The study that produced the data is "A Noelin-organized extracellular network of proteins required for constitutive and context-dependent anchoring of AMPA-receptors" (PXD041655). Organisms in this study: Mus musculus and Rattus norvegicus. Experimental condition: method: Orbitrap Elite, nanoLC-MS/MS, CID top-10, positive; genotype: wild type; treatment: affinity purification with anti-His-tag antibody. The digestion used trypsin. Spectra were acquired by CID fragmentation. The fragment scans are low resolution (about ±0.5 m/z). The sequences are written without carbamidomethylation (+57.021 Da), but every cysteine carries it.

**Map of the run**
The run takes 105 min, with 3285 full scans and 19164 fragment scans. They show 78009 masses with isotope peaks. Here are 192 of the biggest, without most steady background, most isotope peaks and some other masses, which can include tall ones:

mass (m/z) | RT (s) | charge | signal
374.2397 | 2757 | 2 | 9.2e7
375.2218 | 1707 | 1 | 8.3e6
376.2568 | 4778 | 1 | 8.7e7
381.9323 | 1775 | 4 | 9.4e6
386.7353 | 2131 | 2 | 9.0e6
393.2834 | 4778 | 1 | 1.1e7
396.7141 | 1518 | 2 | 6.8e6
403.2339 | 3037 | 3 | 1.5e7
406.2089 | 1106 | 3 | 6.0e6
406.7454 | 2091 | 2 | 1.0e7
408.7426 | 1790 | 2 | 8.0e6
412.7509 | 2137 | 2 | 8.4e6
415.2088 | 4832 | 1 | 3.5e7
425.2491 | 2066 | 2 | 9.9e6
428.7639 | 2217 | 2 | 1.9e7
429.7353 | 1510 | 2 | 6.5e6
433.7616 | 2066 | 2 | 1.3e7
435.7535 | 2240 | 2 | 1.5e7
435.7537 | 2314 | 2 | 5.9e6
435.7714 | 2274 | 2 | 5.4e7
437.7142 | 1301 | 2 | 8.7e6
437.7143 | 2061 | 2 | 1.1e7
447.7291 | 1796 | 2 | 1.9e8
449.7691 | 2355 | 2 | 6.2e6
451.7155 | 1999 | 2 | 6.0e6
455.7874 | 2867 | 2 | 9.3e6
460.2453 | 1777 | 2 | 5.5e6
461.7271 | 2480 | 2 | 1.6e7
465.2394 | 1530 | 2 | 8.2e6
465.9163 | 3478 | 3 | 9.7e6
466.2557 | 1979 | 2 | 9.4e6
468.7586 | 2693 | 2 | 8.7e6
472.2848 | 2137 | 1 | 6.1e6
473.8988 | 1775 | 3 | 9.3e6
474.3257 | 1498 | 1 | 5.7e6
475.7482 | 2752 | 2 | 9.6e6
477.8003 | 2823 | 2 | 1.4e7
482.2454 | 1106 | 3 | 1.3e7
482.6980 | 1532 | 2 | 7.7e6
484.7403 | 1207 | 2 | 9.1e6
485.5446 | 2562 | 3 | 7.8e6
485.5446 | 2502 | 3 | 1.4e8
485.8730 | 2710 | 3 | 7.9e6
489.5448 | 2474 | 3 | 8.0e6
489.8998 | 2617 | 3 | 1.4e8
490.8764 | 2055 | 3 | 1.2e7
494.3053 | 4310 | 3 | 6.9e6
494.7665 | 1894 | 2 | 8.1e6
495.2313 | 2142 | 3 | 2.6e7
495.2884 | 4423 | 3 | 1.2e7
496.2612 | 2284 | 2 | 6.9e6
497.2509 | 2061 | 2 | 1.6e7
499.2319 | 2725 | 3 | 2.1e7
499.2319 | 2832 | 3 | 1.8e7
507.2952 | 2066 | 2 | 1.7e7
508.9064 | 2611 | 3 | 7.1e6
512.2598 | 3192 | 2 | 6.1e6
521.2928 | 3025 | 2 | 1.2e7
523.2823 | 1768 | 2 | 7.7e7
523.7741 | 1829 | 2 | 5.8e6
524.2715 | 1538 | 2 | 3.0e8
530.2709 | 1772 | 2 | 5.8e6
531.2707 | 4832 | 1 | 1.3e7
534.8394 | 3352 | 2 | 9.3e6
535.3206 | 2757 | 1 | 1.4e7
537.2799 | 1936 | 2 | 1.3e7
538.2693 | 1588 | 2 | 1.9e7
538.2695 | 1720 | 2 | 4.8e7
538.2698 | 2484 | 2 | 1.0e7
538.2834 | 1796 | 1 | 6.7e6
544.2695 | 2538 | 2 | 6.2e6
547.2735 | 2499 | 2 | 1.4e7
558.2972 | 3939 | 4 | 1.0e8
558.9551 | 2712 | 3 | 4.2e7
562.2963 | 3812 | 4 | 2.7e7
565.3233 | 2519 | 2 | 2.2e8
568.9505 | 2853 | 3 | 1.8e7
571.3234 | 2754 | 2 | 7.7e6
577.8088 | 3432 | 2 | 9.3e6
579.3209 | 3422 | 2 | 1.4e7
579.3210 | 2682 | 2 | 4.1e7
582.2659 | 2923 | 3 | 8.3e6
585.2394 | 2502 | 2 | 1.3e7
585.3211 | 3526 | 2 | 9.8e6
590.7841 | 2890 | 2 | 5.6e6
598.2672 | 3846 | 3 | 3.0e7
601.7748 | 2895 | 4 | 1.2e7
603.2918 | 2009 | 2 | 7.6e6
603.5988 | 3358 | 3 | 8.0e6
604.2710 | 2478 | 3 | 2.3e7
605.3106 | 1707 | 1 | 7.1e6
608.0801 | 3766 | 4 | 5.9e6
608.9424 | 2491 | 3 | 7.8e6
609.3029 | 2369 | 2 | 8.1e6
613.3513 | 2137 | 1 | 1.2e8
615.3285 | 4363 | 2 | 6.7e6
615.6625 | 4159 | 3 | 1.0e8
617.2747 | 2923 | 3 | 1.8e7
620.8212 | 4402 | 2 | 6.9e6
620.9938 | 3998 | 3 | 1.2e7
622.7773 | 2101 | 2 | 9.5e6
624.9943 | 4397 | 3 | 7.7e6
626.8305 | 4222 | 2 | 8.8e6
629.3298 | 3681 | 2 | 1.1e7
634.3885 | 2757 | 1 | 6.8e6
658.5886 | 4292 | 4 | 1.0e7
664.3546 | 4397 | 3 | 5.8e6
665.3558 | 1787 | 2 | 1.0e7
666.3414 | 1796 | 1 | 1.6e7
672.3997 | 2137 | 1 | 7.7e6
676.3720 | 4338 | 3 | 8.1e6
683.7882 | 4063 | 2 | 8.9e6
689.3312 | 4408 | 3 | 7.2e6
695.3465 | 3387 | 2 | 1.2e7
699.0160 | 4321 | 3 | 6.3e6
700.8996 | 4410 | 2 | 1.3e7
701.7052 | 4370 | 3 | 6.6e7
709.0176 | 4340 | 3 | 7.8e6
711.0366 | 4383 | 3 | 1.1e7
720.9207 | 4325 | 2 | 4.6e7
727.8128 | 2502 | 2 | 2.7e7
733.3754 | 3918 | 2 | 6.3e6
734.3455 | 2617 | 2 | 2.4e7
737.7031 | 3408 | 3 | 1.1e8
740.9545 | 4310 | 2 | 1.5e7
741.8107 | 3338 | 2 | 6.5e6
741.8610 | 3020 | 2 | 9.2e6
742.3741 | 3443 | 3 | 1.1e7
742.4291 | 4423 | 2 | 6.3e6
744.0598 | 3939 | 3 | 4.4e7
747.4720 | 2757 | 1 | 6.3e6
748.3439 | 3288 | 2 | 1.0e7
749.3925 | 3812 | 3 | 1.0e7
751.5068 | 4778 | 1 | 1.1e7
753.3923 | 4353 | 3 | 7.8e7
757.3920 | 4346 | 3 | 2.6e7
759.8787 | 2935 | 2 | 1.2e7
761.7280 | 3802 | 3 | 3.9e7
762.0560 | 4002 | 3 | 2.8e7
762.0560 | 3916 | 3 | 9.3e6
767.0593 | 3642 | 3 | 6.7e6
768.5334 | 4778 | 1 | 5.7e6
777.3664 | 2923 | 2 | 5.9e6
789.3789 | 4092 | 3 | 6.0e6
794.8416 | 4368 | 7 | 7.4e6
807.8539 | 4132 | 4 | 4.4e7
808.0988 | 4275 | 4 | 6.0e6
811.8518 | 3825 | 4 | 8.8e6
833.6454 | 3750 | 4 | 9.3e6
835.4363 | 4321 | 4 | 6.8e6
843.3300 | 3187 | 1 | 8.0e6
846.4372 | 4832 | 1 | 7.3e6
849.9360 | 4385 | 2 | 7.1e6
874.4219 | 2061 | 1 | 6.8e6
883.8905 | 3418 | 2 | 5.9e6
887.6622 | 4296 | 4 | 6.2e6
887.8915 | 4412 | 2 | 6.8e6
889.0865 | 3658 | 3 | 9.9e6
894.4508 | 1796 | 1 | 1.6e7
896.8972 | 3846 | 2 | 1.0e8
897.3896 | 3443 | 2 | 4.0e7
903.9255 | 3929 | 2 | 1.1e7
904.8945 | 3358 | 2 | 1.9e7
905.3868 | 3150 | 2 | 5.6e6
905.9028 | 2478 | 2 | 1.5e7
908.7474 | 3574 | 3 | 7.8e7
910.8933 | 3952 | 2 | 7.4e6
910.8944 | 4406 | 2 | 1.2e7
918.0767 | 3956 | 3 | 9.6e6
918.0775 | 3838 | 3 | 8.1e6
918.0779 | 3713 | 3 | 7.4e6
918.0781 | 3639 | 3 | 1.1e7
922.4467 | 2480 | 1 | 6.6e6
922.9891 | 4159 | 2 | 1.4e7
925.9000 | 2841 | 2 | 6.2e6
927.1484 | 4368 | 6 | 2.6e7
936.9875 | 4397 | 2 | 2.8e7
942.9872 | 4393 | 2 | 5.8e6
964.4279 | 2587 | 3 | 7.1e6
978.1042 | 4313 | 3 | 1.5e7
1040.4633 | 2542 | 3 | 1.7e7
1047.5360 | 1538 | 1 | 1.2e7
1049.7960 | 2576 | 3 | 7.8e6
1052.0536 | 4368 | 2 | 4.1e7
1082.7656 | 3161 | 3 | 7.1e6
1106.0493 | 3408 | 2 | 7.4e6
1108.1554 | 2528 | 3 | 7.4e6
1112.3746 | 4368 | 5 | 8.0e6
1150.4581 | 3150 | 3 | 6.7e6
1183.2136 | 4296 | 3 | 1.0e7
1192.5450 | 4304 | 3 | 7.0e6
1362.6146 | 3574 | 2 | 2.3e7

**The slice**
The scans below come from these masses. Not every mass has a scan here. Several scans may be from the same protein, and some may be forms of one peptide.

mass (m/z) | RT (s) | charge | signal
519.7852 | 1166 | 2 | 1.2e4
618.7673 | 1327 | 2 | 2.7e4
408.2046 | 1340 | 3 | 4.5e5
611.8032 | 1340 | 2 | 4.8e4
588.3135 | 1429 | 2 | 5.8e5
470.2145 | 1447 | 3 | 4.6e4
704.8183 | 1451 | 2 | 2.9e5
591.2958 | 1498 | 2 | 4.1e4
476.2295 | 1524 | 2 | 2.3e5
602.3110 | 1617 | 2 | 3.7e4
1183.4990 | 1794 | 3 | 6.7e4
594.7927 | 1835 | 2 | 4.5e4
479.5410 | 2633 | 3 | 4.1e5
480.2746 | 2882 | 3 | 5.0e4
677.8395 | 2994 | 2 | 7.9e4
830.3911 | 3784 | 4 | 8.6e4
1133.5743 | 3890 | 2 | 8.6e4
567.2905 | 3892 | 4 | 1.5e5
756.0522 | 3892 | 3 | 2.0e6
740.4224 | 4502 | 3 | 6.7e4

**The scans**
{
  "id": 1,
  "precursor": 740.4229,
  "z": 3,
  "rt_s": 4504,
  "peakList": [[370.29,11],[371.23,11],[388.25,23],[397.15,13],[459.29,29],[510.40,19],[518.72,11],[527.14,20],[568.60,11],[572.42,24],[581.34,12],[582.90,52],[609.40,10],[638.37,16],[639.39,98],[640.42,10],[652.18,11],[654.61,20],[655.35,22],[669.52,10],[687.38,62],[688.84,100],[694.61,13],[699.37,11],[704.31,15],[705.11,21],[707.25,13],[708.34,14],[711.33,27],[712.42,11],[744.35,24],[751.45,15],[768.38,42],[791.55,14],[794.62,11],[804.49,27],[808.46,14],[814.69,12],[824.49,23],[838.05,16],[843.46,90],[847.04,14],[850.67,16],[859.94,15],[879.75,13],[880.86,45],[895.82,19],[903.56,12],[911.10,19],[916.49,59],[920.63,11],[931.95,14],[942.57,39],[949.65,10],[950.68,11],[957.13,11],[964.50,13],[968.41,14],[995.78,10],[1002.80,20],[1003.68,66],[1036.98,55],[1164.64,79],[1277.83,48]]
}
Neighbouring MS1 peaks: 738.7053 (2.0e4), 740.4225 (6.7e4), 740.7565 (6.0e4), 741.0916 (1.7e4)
Ranking:
1. N[Deamidated]GQLIQLPVAEIVVGDIAQIK	80%
2. NGQ[Deamidated]LIQLPVAEIVVGDIAQIK	15%
From: Plasma membrane calcium-transporting ATPase 4 (Atp2b4, Q6Q477)
Explained peaks for the leading candidate: 370.29 = y(3)-H2O | 388.25 = y(3) | 397.15 = b(4)-NH3 | 459.29 = y(4) | 572.42 = y(5) | 582.90 = b(11)(2+) | 639.39 = b(12)(2+) | 655.35 = b(6) | 687.38 = y(6) | 688.84 = b(13)(2+) | 744.35 = y(7) | 768.38 = b(7) | 824.49 = b(16)(2+) | 843.46 = y(8) | 847.04 = y(16)(2+) | 880.86 = b(17)(2+) | 903.56 = y(17)(2+) | 916.49 = b(18)(2+) | 942.57 = y(9) | 964.50 = b(9) | 1036.98 = b(20)(2+) | 1164.64 = b(11) | 1277.83 = b(12)

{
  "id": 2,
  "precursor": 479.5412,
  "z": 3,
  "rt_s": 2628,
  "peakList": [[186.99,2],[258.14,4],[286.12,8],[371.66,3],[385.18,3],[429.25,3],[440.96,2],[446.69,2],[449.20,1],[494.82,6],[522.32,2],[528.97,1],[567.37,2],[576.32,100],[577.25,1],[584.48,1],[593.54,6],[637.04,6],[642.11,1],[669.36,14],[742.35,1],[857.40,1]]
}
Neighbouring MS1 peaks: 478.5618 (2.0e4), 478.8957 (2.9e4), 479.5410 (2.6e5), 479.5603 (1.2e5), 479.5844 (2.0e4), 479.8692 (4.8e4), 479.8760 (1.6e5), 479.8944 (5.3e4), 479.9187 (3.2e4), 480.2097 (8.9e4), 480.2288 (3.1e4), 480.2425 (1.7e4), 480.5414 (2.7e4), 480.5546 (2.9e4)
Ranking:
1. VWYM[Oxidation]DSYTNNK	90%
From: Noelin-3 (Olfm3, P63056)
Explained peaks: 258.14 = a(2) | 286.12 = b(2) | 494.82 = y(8)(2+) | 576.32 = y(9)(2+) | 637.04 = b(10)-H2O(2+) | 669.36 = y(10)(2+)

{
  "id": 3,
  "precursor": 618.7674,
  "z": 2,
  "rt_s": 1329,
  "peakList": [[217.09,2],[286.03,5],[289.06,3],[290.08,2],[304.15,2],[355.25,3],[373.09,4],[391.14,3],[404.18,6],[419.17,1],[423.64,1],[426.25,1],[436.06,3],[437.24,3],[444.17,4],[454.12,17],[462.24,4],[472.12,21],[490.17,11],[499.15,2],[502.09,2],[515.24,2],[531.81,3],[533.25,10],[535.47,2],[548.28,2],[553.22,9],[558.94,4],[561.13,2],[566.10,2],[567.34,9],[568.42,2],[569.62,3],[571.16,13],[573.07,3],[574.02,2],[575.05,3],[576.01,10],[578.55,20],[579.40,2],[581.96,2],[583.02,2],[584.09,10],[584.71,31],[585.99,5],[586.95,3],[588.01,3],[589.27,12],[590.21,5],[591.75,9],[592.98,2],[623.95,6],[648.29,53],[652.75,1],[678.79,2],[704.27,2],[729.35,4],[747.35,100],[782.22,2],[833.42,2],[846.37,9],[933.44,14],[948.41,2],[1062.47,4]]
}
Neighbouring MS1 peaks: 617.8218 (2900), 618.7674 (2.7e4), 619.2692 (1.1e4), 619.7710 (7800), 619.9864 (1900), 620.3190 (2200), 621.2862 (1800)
Ranking:
1. SSESVVDEDGGR	99%
From: Microtubule-associated serine/threonine-protein kinase 3 (Mast3, Q3U214)
Explained peaks: 286.03 = b(3)-H2O | 289.06 = y(3) | 304.15 = b(3) | 373.09 = b(4)-H2O | 391.14 = b(4) | 404.18 = y(4) | 462.24 = a(5) | 472.12 = b(5)-H2O | 490.17 = b(5) | 531.81 = y(10)(2+) | 533.25 = y(5) | 571.16 = b(6)-H2O | 589.27 = b(6) | 590.21 = b(6) isotope | 648.29 = y(6) | 704.27 = b(7) | 729.35 = y(7)-H2O | 747.35 = y(7) | 846.37 = y(8) | 933.44 = y(9) | 948.41 = b(9)

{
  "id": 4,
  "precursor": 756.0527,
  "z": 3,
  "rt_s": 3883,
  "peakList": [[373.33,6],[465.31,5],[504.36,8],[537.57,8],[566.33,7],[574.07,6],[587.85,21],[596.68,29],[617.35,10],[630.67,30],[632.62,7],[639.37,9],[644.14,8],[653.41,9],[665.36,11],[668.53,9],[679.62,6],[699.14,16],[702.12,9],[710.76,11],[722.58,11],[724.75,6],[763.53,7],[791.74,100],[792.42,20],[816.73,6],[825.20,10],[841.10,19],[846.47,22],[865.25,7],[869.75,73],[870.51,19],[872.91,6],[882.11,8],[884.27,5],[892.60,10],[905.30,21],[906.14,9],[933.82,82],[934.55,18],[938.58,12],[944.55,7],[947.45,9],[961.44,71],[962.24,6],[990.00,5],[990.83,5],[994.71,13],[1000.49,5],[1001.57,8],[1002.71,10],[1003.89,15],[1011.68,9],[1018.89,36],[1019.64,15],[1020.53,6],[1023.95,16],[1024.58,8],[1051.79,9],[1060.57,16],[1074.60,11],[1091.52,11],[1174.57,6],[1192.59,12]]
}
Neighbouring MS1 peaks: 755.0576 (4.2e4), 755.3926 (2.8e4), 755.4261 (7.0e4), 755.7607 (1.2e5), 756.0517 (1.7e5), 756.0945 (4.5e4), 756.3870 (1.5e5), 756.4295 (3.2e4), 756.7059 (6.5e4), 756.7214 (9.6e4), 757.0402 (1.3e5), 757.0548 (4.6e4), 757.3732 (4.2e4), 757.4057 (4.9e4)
Ranking:
1. EDVNLMMSSGQILGIRFLDK	90%
From: Zinc finger and BTB domain-containing protein 14 (Zbtb14, Q08376)
Explained peaks: 504.36 = y(4)-H2O or b(9)(2+) | 566.33 = y(15)(3+) | 587.85 = b(11)-H2O(2+) | 596.68 = b(11)(2+) | 630.67 = y(11)(2+) | 653.41 = b(12)(2+) | 791.74 = y(6) | 872.91 = b(16)(2+) | 905.30 = y(16)(2+) | 944.55 = y(8)-NH3 | 961.44 = y(8) | 1011.68 = y(18)(2+) | 1051.79 = b(19)-H2O(2+) | 1074.60 = y(9) | 1174.57 = b(11)-H2O | 1192.59 = b(11)

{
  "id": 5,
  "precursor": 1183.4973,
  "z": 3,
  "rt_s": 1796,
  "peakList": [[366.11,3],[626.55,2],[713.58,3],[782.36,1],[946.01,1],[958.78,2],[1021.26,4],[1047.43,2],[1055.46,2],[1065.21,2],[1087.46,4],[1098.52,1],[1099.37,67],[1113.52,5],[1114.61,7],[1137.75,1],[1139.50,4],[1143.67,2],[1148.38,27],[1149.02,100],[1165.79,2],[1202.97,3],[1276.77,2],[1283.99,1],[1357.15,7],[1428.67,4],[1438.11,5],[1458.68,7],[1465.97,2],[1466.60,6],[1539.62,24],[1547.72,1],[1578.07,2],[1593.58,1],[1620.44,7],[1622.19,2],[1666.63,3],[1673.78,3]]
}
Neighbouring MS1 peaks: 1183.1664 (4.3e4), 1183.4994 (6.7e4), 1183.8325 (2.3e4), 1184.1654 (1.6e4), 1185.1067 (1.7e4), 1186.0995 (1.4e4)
Ranking: unassigned

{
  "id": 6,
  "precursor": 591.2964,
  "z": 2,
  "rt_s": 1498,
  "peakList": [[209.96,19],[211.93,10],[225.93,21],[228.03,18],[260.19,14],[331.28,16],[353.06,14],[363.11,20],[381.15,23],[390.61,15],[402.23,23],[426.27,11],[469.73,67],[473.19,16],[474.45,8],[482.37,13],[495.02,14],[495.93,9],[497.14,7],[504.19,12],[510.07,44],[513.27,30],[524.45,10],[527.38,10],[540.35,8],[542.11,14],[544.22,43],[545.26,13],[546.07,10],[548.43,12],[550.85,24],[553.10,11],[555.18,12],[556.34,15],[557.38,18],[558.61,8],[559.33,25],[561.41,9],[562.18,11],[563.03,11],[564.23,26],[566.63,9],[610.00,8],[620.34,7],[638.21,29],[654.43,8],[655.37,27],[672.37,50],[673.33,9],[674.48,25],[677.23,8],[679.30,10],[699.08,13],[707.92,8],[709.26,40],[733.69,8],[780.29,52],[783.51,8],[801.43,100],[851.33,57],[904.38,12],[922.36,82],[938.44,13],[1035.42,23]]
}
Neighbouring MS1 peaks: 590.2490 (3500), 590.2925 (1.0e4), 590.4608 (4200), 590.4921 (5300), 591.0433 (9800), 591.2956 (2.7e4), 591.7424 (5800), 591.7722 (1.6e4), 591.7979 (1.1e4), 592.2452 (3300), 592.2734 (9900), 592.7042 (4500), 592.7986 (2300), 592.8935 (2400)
Ranking:
1. [Formyl]-GASHEQAAAALK	80%
2. GAS[Formyl]HEQAAAALK	5%
From: Disks large homolog 2 (Dlg2, Q91XM9)
Explained peaks for the leading candidate: 260.19 = y(2) | 331.28 = y(3) | 353.06 = a(4) | 363.11 = b(4)-H2O | 381.15 = b(4) | 402.23 = y(4) | 469.73 = y(9)(2+) | 473.19 = y(5) | 510.07 = b(5) | 513.27 = y(10)(2+) | 544.22 = y(6) | 545.26 = y(6) isotope | 620.34 = b(6)-H2O | 638.21 = b(6) | 654.43 = y(7)-H2O | 655.37 = y(7)-NH3 | 672.37 = y(7) | 673.33 = y(7) isotope | 709.26 = b(7) | 780.29 = b(8) | 801.43 = y(8) | 851.33 = b(9) | 904.38 = b(10)-H2O | 922.36 = b(10) | 938.44 = y(9) | 1035.42 = b(11)

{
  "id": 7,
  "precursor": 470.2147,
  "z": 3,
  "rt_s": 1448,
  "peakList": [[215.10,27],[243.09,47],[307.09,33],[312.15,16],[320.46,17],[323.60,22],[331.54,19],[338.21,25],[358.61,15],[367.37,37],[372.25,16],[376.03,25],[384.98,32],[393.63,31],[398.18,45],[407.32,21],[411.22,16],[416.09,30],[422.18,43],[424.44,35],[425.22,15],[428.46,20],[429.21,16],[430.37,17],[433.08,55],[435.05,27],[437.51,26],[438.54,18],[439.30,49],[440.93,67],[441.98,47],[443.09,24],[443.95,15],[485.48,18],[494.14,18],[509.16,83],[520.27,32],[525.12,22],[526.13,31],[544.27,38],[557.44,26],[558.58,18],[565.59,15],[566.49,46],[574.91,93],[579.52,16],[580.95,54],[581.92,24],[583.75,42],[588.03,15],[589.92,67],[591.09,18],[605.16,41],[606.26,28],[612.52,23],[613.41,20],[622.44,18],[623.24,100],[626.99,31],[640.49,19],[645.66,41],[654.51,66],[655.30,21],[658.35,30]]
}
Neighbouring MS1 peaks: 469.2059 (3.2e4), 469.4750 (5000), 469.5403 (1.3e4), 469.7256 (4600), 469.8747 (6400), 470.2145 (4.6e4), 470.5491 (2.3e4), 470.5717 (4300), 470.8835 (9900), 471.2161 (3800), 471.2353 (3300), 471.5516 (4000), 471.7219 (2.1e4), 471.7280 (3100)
Ranking:
1. LETLSNQNSDCK	99%
From: ERC protein 2 (Erc2, Q6PH08)
Explained peaks: 215.10 = a(2) | 243.09 = b(2) | 307.09 = y(2) | 393.63 = b(7)(2+) | 422.18 = y(3) | 433.08 = y(7)(2+) | 494.14 = b(9)(2+) | 509.16 = y(4) | 544.27 = b(5) | 583.75 = y(10)(2+) | 623.24 = y(5) | 658.35 = b(6)

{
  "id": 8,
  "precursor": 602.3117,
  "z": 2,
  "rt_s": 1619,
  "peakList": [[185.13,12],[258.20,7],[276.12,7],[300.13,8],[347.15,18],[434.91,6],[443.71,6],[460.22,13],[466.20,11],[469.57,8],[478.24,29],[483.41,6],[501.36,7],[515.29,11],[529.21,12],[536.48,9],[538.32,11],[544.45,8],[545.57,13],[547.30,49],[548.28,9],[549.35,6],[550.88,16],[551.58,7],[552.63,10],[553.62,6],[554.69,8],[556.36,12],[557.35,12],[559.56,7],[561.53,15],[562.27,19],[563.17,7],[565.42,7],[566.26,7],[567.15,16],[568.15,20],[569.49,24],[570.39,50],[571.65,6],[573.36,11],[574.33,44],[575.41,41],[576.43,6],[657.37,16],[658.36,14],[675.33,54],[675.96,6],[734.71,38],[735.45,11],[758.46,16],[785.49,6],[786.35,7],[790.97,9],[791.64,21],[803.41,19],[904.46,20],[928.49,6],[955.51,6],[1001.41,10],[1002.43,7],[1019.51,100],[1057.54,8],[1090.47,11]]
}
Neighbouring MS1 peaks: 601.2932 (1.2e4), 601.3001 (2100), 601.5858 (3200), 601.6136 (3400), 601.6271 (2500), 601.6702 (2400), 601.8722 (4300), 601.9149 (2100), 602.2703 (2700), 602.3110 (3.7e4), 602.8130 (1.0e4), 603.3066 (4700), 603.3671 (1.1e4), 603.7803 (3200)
Ranking:
1. LAS[Formyl]TQQSLAEK	90%
From: ERC protein 2 (Erc2, Q6PH08)
Explained peaks: 185.13 = b(2) | 258.20 = y(2)-H2O | 276.12 = y(2) | 300.13 = b(3) | 347.15 = y(3) | 443.71 = y(8)-H2O(2+) | 460.22 = y(4) | 529.21 = b(5) | 547.30 = y(5) | 548.28 = y(5) isotope | 657.37 = b(6) or y(6)-H2O | 675.33 = y(6) | 785.49 = y(7)-H2O | 786.35 = y(7)-NH3 | 803.41 = y(7) | 904.46 = y(8) | 928.49 = b(9) | 1019.51 = y(9) | 1057.54 = b(10) | 1090.47 = y(10)

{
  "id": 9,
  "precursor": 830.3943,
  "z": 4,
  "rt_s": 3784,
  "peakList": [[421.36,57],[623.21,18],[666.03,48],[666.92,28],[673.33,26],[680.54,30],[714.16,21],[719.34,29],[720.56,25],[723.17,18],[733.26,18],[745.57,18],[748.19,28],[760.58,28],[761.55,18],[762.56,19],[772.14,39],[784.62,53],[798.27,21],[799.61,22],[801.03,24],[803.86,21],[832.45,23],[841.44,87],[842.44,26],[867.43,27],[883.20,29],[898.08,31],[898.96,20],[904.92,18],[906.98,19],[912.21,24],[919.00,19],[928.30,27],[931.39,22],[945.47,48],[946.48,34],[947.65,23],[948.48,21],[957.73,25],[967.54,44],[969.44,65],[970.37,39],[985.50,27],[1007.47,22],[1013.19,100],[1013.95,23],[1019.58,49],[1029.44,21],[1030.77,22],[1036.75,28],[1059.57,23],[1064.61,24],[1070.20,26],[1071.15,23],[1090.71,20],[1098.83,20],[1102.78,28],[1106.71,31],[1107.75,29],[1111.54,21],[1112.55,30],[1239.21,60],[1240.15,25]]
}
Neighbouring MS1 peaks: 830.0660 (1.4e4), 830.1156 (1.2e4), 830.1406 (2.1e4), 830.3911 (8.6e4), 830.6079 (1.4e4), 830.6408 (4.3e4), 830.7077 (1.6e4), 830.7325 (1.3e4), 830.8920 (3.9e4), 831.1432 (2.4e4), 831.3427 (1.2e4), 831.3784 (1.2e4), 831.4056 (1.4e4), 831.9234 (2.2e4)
Ranking:
1. VYMGDSDVYTVHHVVWSVEEGSPAQEAGLR via the M+1 peak	85%
From: Microtubule-associated serine/threonine-protein kinase 3 (Mast3, Q3U214)
Explained peaks: 421.36 = y(8)(2+) | 673.33 = y(6) | 841.44 = y(8) | 842.44 = y(8) isotope | 867.43 = b(8) | 928.30 = y(9) | 985.50 = y(10) | 1019.58 = y(28)(3+) | 1102.78 = b(19)(2+) | 1239.21 = b(22)(2+)

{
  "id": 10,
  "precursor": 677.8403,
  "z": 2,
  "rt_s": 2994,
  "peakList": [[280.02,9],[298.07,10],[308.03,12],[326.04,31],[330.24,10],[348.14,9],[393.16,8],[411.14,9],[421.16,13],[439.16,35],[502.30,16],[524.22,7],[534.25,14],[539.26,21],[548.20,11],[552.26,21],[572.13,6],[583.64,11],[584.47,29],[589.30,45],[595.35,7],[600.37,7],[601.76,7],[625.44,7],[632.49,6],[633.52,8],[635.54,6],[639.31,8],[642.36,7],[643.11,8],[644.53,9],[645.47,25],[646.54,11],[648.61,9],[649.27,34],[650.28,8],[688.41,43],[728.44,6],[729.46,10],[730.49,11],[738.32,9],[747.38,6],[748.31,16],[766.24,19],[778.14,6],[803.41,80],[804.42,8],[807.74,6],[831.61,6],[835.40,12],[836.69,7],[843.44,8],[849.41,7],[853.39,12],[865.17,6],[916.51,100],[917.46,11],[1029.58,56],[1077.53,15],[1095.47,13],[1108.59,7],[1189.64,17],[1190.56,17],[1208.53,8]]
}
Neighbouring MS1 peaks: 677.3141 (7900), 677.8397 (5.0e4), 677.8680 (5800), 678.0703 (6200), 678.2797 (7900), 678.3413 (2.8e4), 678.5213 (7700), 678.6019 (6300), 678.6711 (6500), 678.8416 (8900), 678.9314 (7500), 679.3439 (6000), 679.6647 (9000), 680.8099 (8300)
Ranking:
1. [Formyl]-HCILDVSGNAIK	85%
From: Disks large homolog 2 (Dlg2, Q91XM9) (or a close relative)
Explained peaks: 298.07 = a(2) | 308.03 = b(2)-H2O | 326.04 = b(2) | 393.16 = y(8)-H2O(2+) | 411.14 = a(3) | 421.16 = b(3)-H2O | 439.16 = b(3) | 502.30 = y(5) | 524.22 = a(4) | 534.25 = b(4)-H2O | 548.20 = b(10)(2+) | 552.26 = b(4) | 589.30 = y(6) | 595.35 = y(11)(2+) | 639.31 = a(5) | 649.27 = b(5)-H2O | 688.41 = y(7) | 738.32 = a(6) | 748.31 = b(6)-H2O | 766.24 = b(6) | 803.41 = y(8) | 804.42 = y(8) isotope | 835.40 = b(7)-H2O | 853.39 = b(7) | 916.51 = y(9) | 917.46 = y(9) isotope | 1029.58 = y(10) | 1077.53 = b(10)-H2O | 1095.47 = b(10) | 1189.64 = y(11) | 1208.53 = b(11)

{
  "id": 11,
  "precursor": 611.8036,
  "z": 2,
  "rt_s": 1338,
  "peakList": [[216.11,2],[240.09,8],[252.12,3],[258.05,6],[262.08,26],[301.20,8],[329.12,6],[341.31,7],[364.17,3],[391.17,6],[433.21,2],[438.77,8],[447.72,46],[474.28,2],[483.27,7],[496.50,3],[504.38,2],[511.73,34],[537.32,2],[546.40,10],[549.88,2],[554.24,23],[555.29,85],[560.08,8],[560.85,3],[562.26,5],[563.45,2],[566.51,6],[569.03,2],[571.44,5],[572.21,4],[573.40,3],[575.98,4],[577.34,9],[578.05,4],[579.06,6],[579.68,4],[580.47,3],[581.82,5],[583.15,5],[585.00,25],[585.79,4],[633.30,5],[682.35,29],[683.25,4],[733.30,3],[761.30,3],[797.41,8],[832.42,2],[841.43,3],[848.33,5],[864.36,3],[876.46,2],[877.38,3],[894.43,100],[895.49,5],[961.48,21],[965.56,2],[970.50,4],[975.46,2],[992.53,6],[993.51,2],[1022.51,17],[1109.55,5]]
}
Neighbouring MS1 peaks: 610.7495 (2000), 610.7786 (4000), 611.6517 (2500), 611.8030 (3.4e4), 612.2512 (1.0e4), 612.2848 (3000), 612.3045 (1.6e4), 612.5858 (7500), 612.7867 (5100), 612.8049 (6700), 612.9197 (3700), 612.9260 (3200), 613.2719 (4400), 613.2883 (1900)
Ranking:
1. ISGAPDKYESR	99%
From: Myelin-associated glycoprotein (Mag, A6JA35, Rattus norvegicus)
Explained peaks: 240.09 = b(3)-H2O | 258.05 = b(3) | 262.08 = y(2) | 301.20 = a(4) | 329.12 = b(4) | 391.17 = y(3) | 447.72 = y(7)(2+) | 483.27 = y(8)(2+) | 511.73 = y(9)(2+) | 537.32 = y(4)-NH3 | 546.40 = y(10)-H2O(2+) | 554.24 = y(4) | 555.29 = y(10)(2+) | 682.35 = y(5) | 683.25 = y(5) isotope | 797.41 = y(6) | 832.42 = b(8) | 876.46 = y(7)-H2O | 877.38 = y(7)-NH3 | 894.43 = y(7) | 895.49 = y(7) isotope | 961.48 = b(9) | 965.56 = y(8) | 1022.51 = y(9) | 1109.55 = y(10)

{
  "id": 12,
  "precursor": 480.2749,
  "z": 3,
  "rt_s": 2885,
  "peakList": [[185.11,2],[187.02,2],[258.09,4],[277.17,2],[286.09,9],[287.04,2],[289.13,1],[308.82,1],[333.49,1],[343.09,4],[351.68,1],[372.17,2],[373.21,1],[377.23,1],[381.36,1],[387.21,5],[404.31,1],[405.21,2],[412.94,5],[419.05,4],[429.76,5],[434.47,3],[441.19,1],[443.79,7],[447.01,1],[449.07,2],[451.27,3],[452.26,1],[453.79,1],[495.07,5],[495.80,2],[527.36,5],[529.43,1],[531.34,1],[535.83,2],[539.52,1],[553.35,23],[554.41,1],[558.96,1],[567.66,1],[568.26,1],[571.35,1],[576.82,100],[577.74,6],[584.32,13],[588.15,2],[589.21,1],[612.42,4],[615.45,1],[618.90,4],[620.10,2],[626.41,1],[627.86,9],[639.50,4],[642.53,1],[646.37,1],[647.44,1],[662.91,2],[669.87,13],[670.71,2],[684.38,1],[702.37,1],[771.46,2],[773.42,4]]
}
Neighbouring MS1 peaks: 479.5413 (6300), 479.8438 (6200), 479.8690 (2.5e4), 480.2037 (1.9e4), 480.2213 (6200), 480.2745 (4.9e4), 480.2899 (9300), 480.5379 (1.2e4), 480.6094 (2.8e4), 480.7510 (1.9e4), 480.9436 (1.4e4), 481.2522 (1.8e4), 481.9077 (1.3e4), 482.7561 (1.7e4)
Ranking:
1. SPSPLPGHIPIPAR	90%
From: Microtubule-associated serine/threonine-protein kinase 3 (Mast3, Q3U214)
Explained peaks: 277.17 = y(5)(2+) | 343.09 = y(3) | 387.21 = b(8)(2+) | 443.79 = b(9)(2+) | 553.35 = y(5) | 554.41 = y(5) isotope | 584.32 = y(11)(2+) | 627.86 = y(12)(2+) | 773.42 = b(8)

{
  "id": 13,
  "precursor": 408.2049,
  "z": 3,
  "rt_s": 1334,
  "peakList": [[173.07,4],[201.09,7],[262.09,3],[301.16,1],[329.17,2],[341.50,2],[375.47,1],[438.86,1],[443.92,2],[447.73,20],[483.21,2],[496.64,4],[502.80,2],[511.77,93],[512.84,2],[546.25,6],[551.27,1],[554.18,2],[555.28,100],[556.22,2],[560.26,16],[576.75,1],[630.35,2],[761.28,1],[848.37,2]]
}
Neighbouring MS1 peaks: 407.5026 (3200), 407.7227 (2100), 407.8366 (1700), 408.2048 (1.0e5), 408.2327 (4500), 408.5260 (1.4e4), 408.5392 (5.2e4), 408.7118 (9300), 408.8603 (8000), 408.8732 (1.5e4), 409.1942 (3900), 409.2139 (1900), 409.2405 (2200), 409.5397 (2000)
Same neutral mass as scan 11, in a different charge state and at about the same time. The peaks in common include that scan's y(2), y(4), y(7)(2+), y(8)(2+), y(9)(2+) and y(10)(2+).
Ranking:
1. ISGAPDKYESR	99%
From: Myelin-associated glycoprotein (Mag, A6JA35, Rattus norvegicus)
Explained peaks: 173.07 = a(2) | 201.09 = b(2) | 262.09 = y(2) | 447.73 = y(7)(2+) | 483.21 = y(8)(2+) | 511.77 = y(9)(2+) | 546.25 = y(10)-H2O(2+) | 554.18 = y(4) | 555.28 = y(10)(2+)

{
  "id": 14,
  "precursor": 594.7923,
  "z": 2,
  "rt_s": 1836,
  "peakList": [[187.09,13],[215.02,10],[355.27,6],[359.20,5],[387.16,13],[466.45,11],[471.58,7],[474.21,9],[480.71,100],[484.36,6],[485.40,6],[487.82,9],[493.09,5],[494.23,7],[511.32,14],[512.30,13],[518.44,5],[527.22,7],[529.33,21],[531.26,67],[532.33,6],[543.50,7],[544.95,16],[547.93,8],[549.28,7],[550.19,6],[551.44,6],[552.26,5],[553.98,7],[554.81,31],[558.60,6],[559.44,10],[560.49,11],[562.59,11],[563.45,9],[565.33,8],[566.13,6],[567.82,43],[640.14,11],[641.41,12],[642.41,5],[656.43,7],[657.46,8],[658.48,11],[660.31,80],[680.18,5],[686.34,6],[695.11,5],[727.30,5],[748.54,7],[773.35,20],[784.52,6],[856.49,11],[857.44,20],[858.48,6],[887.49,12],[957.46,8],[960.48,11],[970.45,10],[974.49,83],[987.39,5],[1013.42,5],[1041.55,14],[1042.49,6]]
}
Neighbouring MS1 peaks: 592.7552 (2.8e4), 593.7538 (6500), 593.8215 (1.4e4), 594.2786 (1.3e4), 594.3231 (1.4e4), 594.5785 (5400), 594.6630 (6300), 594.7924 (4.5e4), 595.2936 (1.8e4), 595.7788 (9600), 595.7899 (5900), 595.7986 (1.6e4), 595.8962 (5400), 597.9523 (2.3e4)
Ranking:
1. TISNLEGSPS[Formyl]R	60%
2. TISNLEGS[Formyl]PSR	25%
From: ERC protein 2 (Erc2, Q6PH08)
Explained peaks for the leading candidate: 187.09 = a(2) | 215.02 = b(2) | 387.16 = y(3) | 474.21 = y(4) | 487.82 = y(9)(2+) | 511.32 = b(5)-H2O | 529.33 = b(5) | 531.26 = y(5) | 532.33 = y(5) isotope | 641.41 = b(6)-NH3 | 658.48 = b(6) | 660.31 = y(6) | 773.35 = y(7) | 784.52 = b(8)-H2O | 887.49 = y(8) | 957.46 = y(9)-NH3 | 974.49 = y(9)

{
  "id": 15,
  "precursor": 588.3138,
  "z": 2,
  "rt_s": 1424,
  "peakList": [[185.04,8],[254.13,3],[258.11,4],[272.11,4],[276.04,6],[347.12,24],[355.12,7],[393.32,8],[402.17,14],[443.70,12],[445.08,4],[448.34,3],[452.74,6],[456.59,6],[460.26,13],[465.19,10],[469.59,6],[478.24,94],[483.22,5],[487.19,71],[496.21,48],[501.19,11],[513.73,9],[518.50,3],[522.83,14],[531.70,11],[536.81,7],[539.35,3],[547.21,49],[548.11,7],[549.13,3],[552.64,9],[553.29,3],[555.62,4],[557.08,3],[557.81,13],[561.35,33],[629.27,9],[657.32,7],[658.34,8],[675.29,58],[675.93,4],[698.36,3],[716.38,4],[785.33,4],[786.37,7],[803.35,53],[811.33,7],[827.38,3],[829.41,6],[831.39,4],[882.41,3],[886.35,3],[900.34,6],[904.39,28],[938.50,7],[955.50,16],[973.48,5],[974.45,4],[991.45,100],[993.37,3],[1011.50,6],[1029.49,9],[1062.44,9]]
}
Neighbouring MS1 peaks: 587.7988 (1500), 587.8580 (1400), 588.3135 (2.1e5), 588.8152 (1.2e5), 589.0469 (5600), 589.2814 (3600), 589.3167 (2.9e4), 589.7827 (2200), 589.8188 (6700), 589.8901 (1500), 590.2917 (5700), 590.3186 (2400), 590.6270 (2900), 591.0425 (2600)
Relative to scan 8, this peptide measures about 28.00 Da lighter. Recurring here: that scan's b(2), y(2), y(3), y(4), y(5), y(6), y(7) and y(8). Moved by the same mass: scan 8's b(3) to 272.11, b(5) to 501.19, b(9) to 900.34, b(10) to 1029.49, y(9) to 991.45.
Ranking:
1. LASTQQSLAEK	99%
From: ERC protein 2 (Erc2, Q6PH08)
Explained peaks: 185.04 = b(2) | 254.13 = b(3)-H2O | 258.11 = y(2)-H2O | 272.11 = b(3) | 276.04 = y(2) | 347.12 = y(3) | 355.12 = b(4)-H2O | 393.32 = y(7)-H2O(2+) | 402.17 = y(7)(2+) | 443.70 = y(8)-H2O(2+) | 452.74 = y(8)(2+) | 460.26 = y(4) | 483.22 = b(5)-H2O | 487.19 = y(9)-H2O(2+) | 496.21 = y(9)(2+) | 501.19 = b(5) | 522.83 = y(10)-H2O(2+) | 531.70 = y(10)(2+) | 547.21 = y(5) | 548.11 = y(5) isotope | 629.27 = b(6) | 657.32 = y(6)-H2O | 658.34 = y(6)-NH3 | 675.29 = y(6) | 698.36 = b(7)-H2O | 716.38 = b(7) | 785.33 = y(7)-H2O | 786.37 = y(7)-NH3 | 803.35 = y(7) | 811.33 = b(8)-H2O | 829.41 = b(8) | 882.41 = b(9)-H2O | 886.35 = y(8)-H2O | 900.34 = b(9) | 904.39 = y(8) | 973.48 = y(9)-H2O | 991.45 = y(9) | 1011.50 = b(10)-H2O | 1029.49 = b(10) | 1062.44 = y(10)

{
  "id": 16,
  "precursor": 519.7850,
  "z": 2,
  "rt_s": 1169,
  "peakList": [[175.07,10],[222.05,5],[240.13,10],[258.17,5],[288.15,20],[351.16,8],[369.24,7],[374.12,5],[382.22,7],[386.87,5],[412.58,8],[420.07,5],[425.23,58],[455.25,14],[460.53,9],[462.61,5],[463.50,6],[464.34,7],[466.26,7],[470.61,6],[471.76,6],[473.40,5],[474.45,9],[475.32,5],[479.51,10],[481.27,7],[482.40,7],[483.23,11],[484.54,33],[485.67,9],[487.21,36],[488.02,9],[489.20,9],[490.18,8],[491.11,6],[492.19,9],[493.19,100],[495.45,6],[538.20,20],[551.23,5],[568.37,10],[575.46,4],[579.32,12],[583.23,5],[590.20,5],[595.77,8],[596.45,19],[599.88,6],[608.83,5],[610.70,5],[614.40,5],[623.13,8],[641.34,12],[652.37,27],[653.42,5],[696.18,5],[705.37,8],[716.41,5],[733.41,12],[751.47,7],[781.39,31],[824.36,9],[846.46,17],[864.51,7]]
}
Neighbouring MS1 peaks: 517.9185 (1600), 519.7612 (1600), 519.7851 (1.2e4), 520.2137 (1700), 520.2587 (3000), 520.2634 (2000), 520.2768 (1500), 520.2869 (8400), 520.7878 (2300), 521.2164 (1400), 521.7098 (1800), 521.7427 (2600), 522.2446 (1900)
Ranking:
1. EKENIHLR	99%
From: ERC protein 2 (Erc2, Q6PH08)
Explained peaks: 175.07 = y(1) | 240.13 = b(2)-H2O | 258.17 = b(2) | 288.15 = y(2) | 369.24 = b(3)-H2O | 425.23 = y(3) | 455.25 = y(7)(2+) | 483.23 = b(4)-H2O | 538.20 = y(4) | 614.40 = b(5) | 652.37 = y(5) | 653.42 = y(5) isotope | 733.41 = b(6)-H2O | 751.47 = b(6) | 781.39 = y(6) | 846.46 = b(7)-H2O | 864.51 = b(7)

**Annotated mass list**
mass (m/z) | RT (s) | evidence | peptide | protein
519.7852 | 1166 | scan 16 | EKENIHLR | Erc2
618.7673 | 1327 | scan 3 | SSESVVDEDGGR | Mast3
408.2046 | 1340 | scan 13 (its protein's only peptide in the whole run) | ISGAPDKYESR | Mag (rests on one peptide)
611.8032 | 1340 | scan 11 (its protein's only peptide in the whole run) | ISGAPDKYESR | Mag (rests on one peptide)
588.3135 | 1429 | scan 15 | LASTQQSLAEK | Erc2
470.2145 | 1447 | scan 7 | LETLSNQNSDCK | Erc2
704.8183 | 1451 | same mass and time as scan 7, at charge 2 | LETLSNQNSDCK | Erc2
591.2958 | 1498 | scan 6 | [Formyl]-GASHEQAAAALK (site uncertain) | Dlg2
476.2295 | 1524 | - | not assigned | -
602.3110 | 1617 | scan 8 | LAS[Formyl]TQQSLAEK | Erc2
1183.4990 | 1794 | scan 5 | not assigned | -
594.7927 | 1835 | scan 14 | TISNLEGSPS[Formyl]R (site uncertain) | Erc2
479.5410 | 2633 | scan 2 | VWYM[Oxidation]DSYTNNK | Olfm3
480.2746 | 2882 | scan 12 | SPSPLPGHIPIPAR | Mast3
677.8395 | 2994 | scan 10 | [Formyl]-HCILDVSGNAIK | Dlg2 (or a close relative)
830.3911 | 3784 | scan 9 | VYMGDSDVYTVHHVVWSVEEGSPAQEAGLR via the M+1 peak | Mast3
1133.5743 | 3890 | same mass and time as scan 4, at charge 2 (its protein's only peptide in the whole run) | EDVNLMMSSGQILGIRFLDK | Zbtb14 (rests on one peptide)
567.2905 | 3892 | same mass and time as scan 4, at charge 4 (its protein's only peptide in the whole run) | EDVNLMMSSGQILGIRFLDK | Zbtb14 (rests on one peptide)
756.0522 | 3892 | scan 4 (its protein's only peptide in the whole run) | EDVNLMMSSGQILGIRFLDK | Zbtb14 (rests on one peptide)
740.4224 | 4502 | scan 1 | N[Deamidated]GQLIQLPVAEIVVGDIAQIK (site uncertain) | Atp2b4

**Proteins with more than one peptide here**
- Scans 3, 9 and 12: 3 peptides of Microtubule-associated serine/threonine-protein kinase 3 (Mast3, Q3U214). These scans cover residues 156-167, 985-1014 and 1215-1228 of its 1321 residues.
- Scans 6 and 10: 2 peptides of Disks large homolog 2 (Dlg2, Q91XM9). These scans cover residues 477-488 and 753-764 of its 852 residues. 1 of the peptides could also come from a close relative.
- Scans 7, 8, 14, 15 and 16: 4 peptides of ERC protein 2 (Erc2, Q6PH08). These scans cover residues 7-17, 350-357, 457-468 and 823-833 of its 957 residues.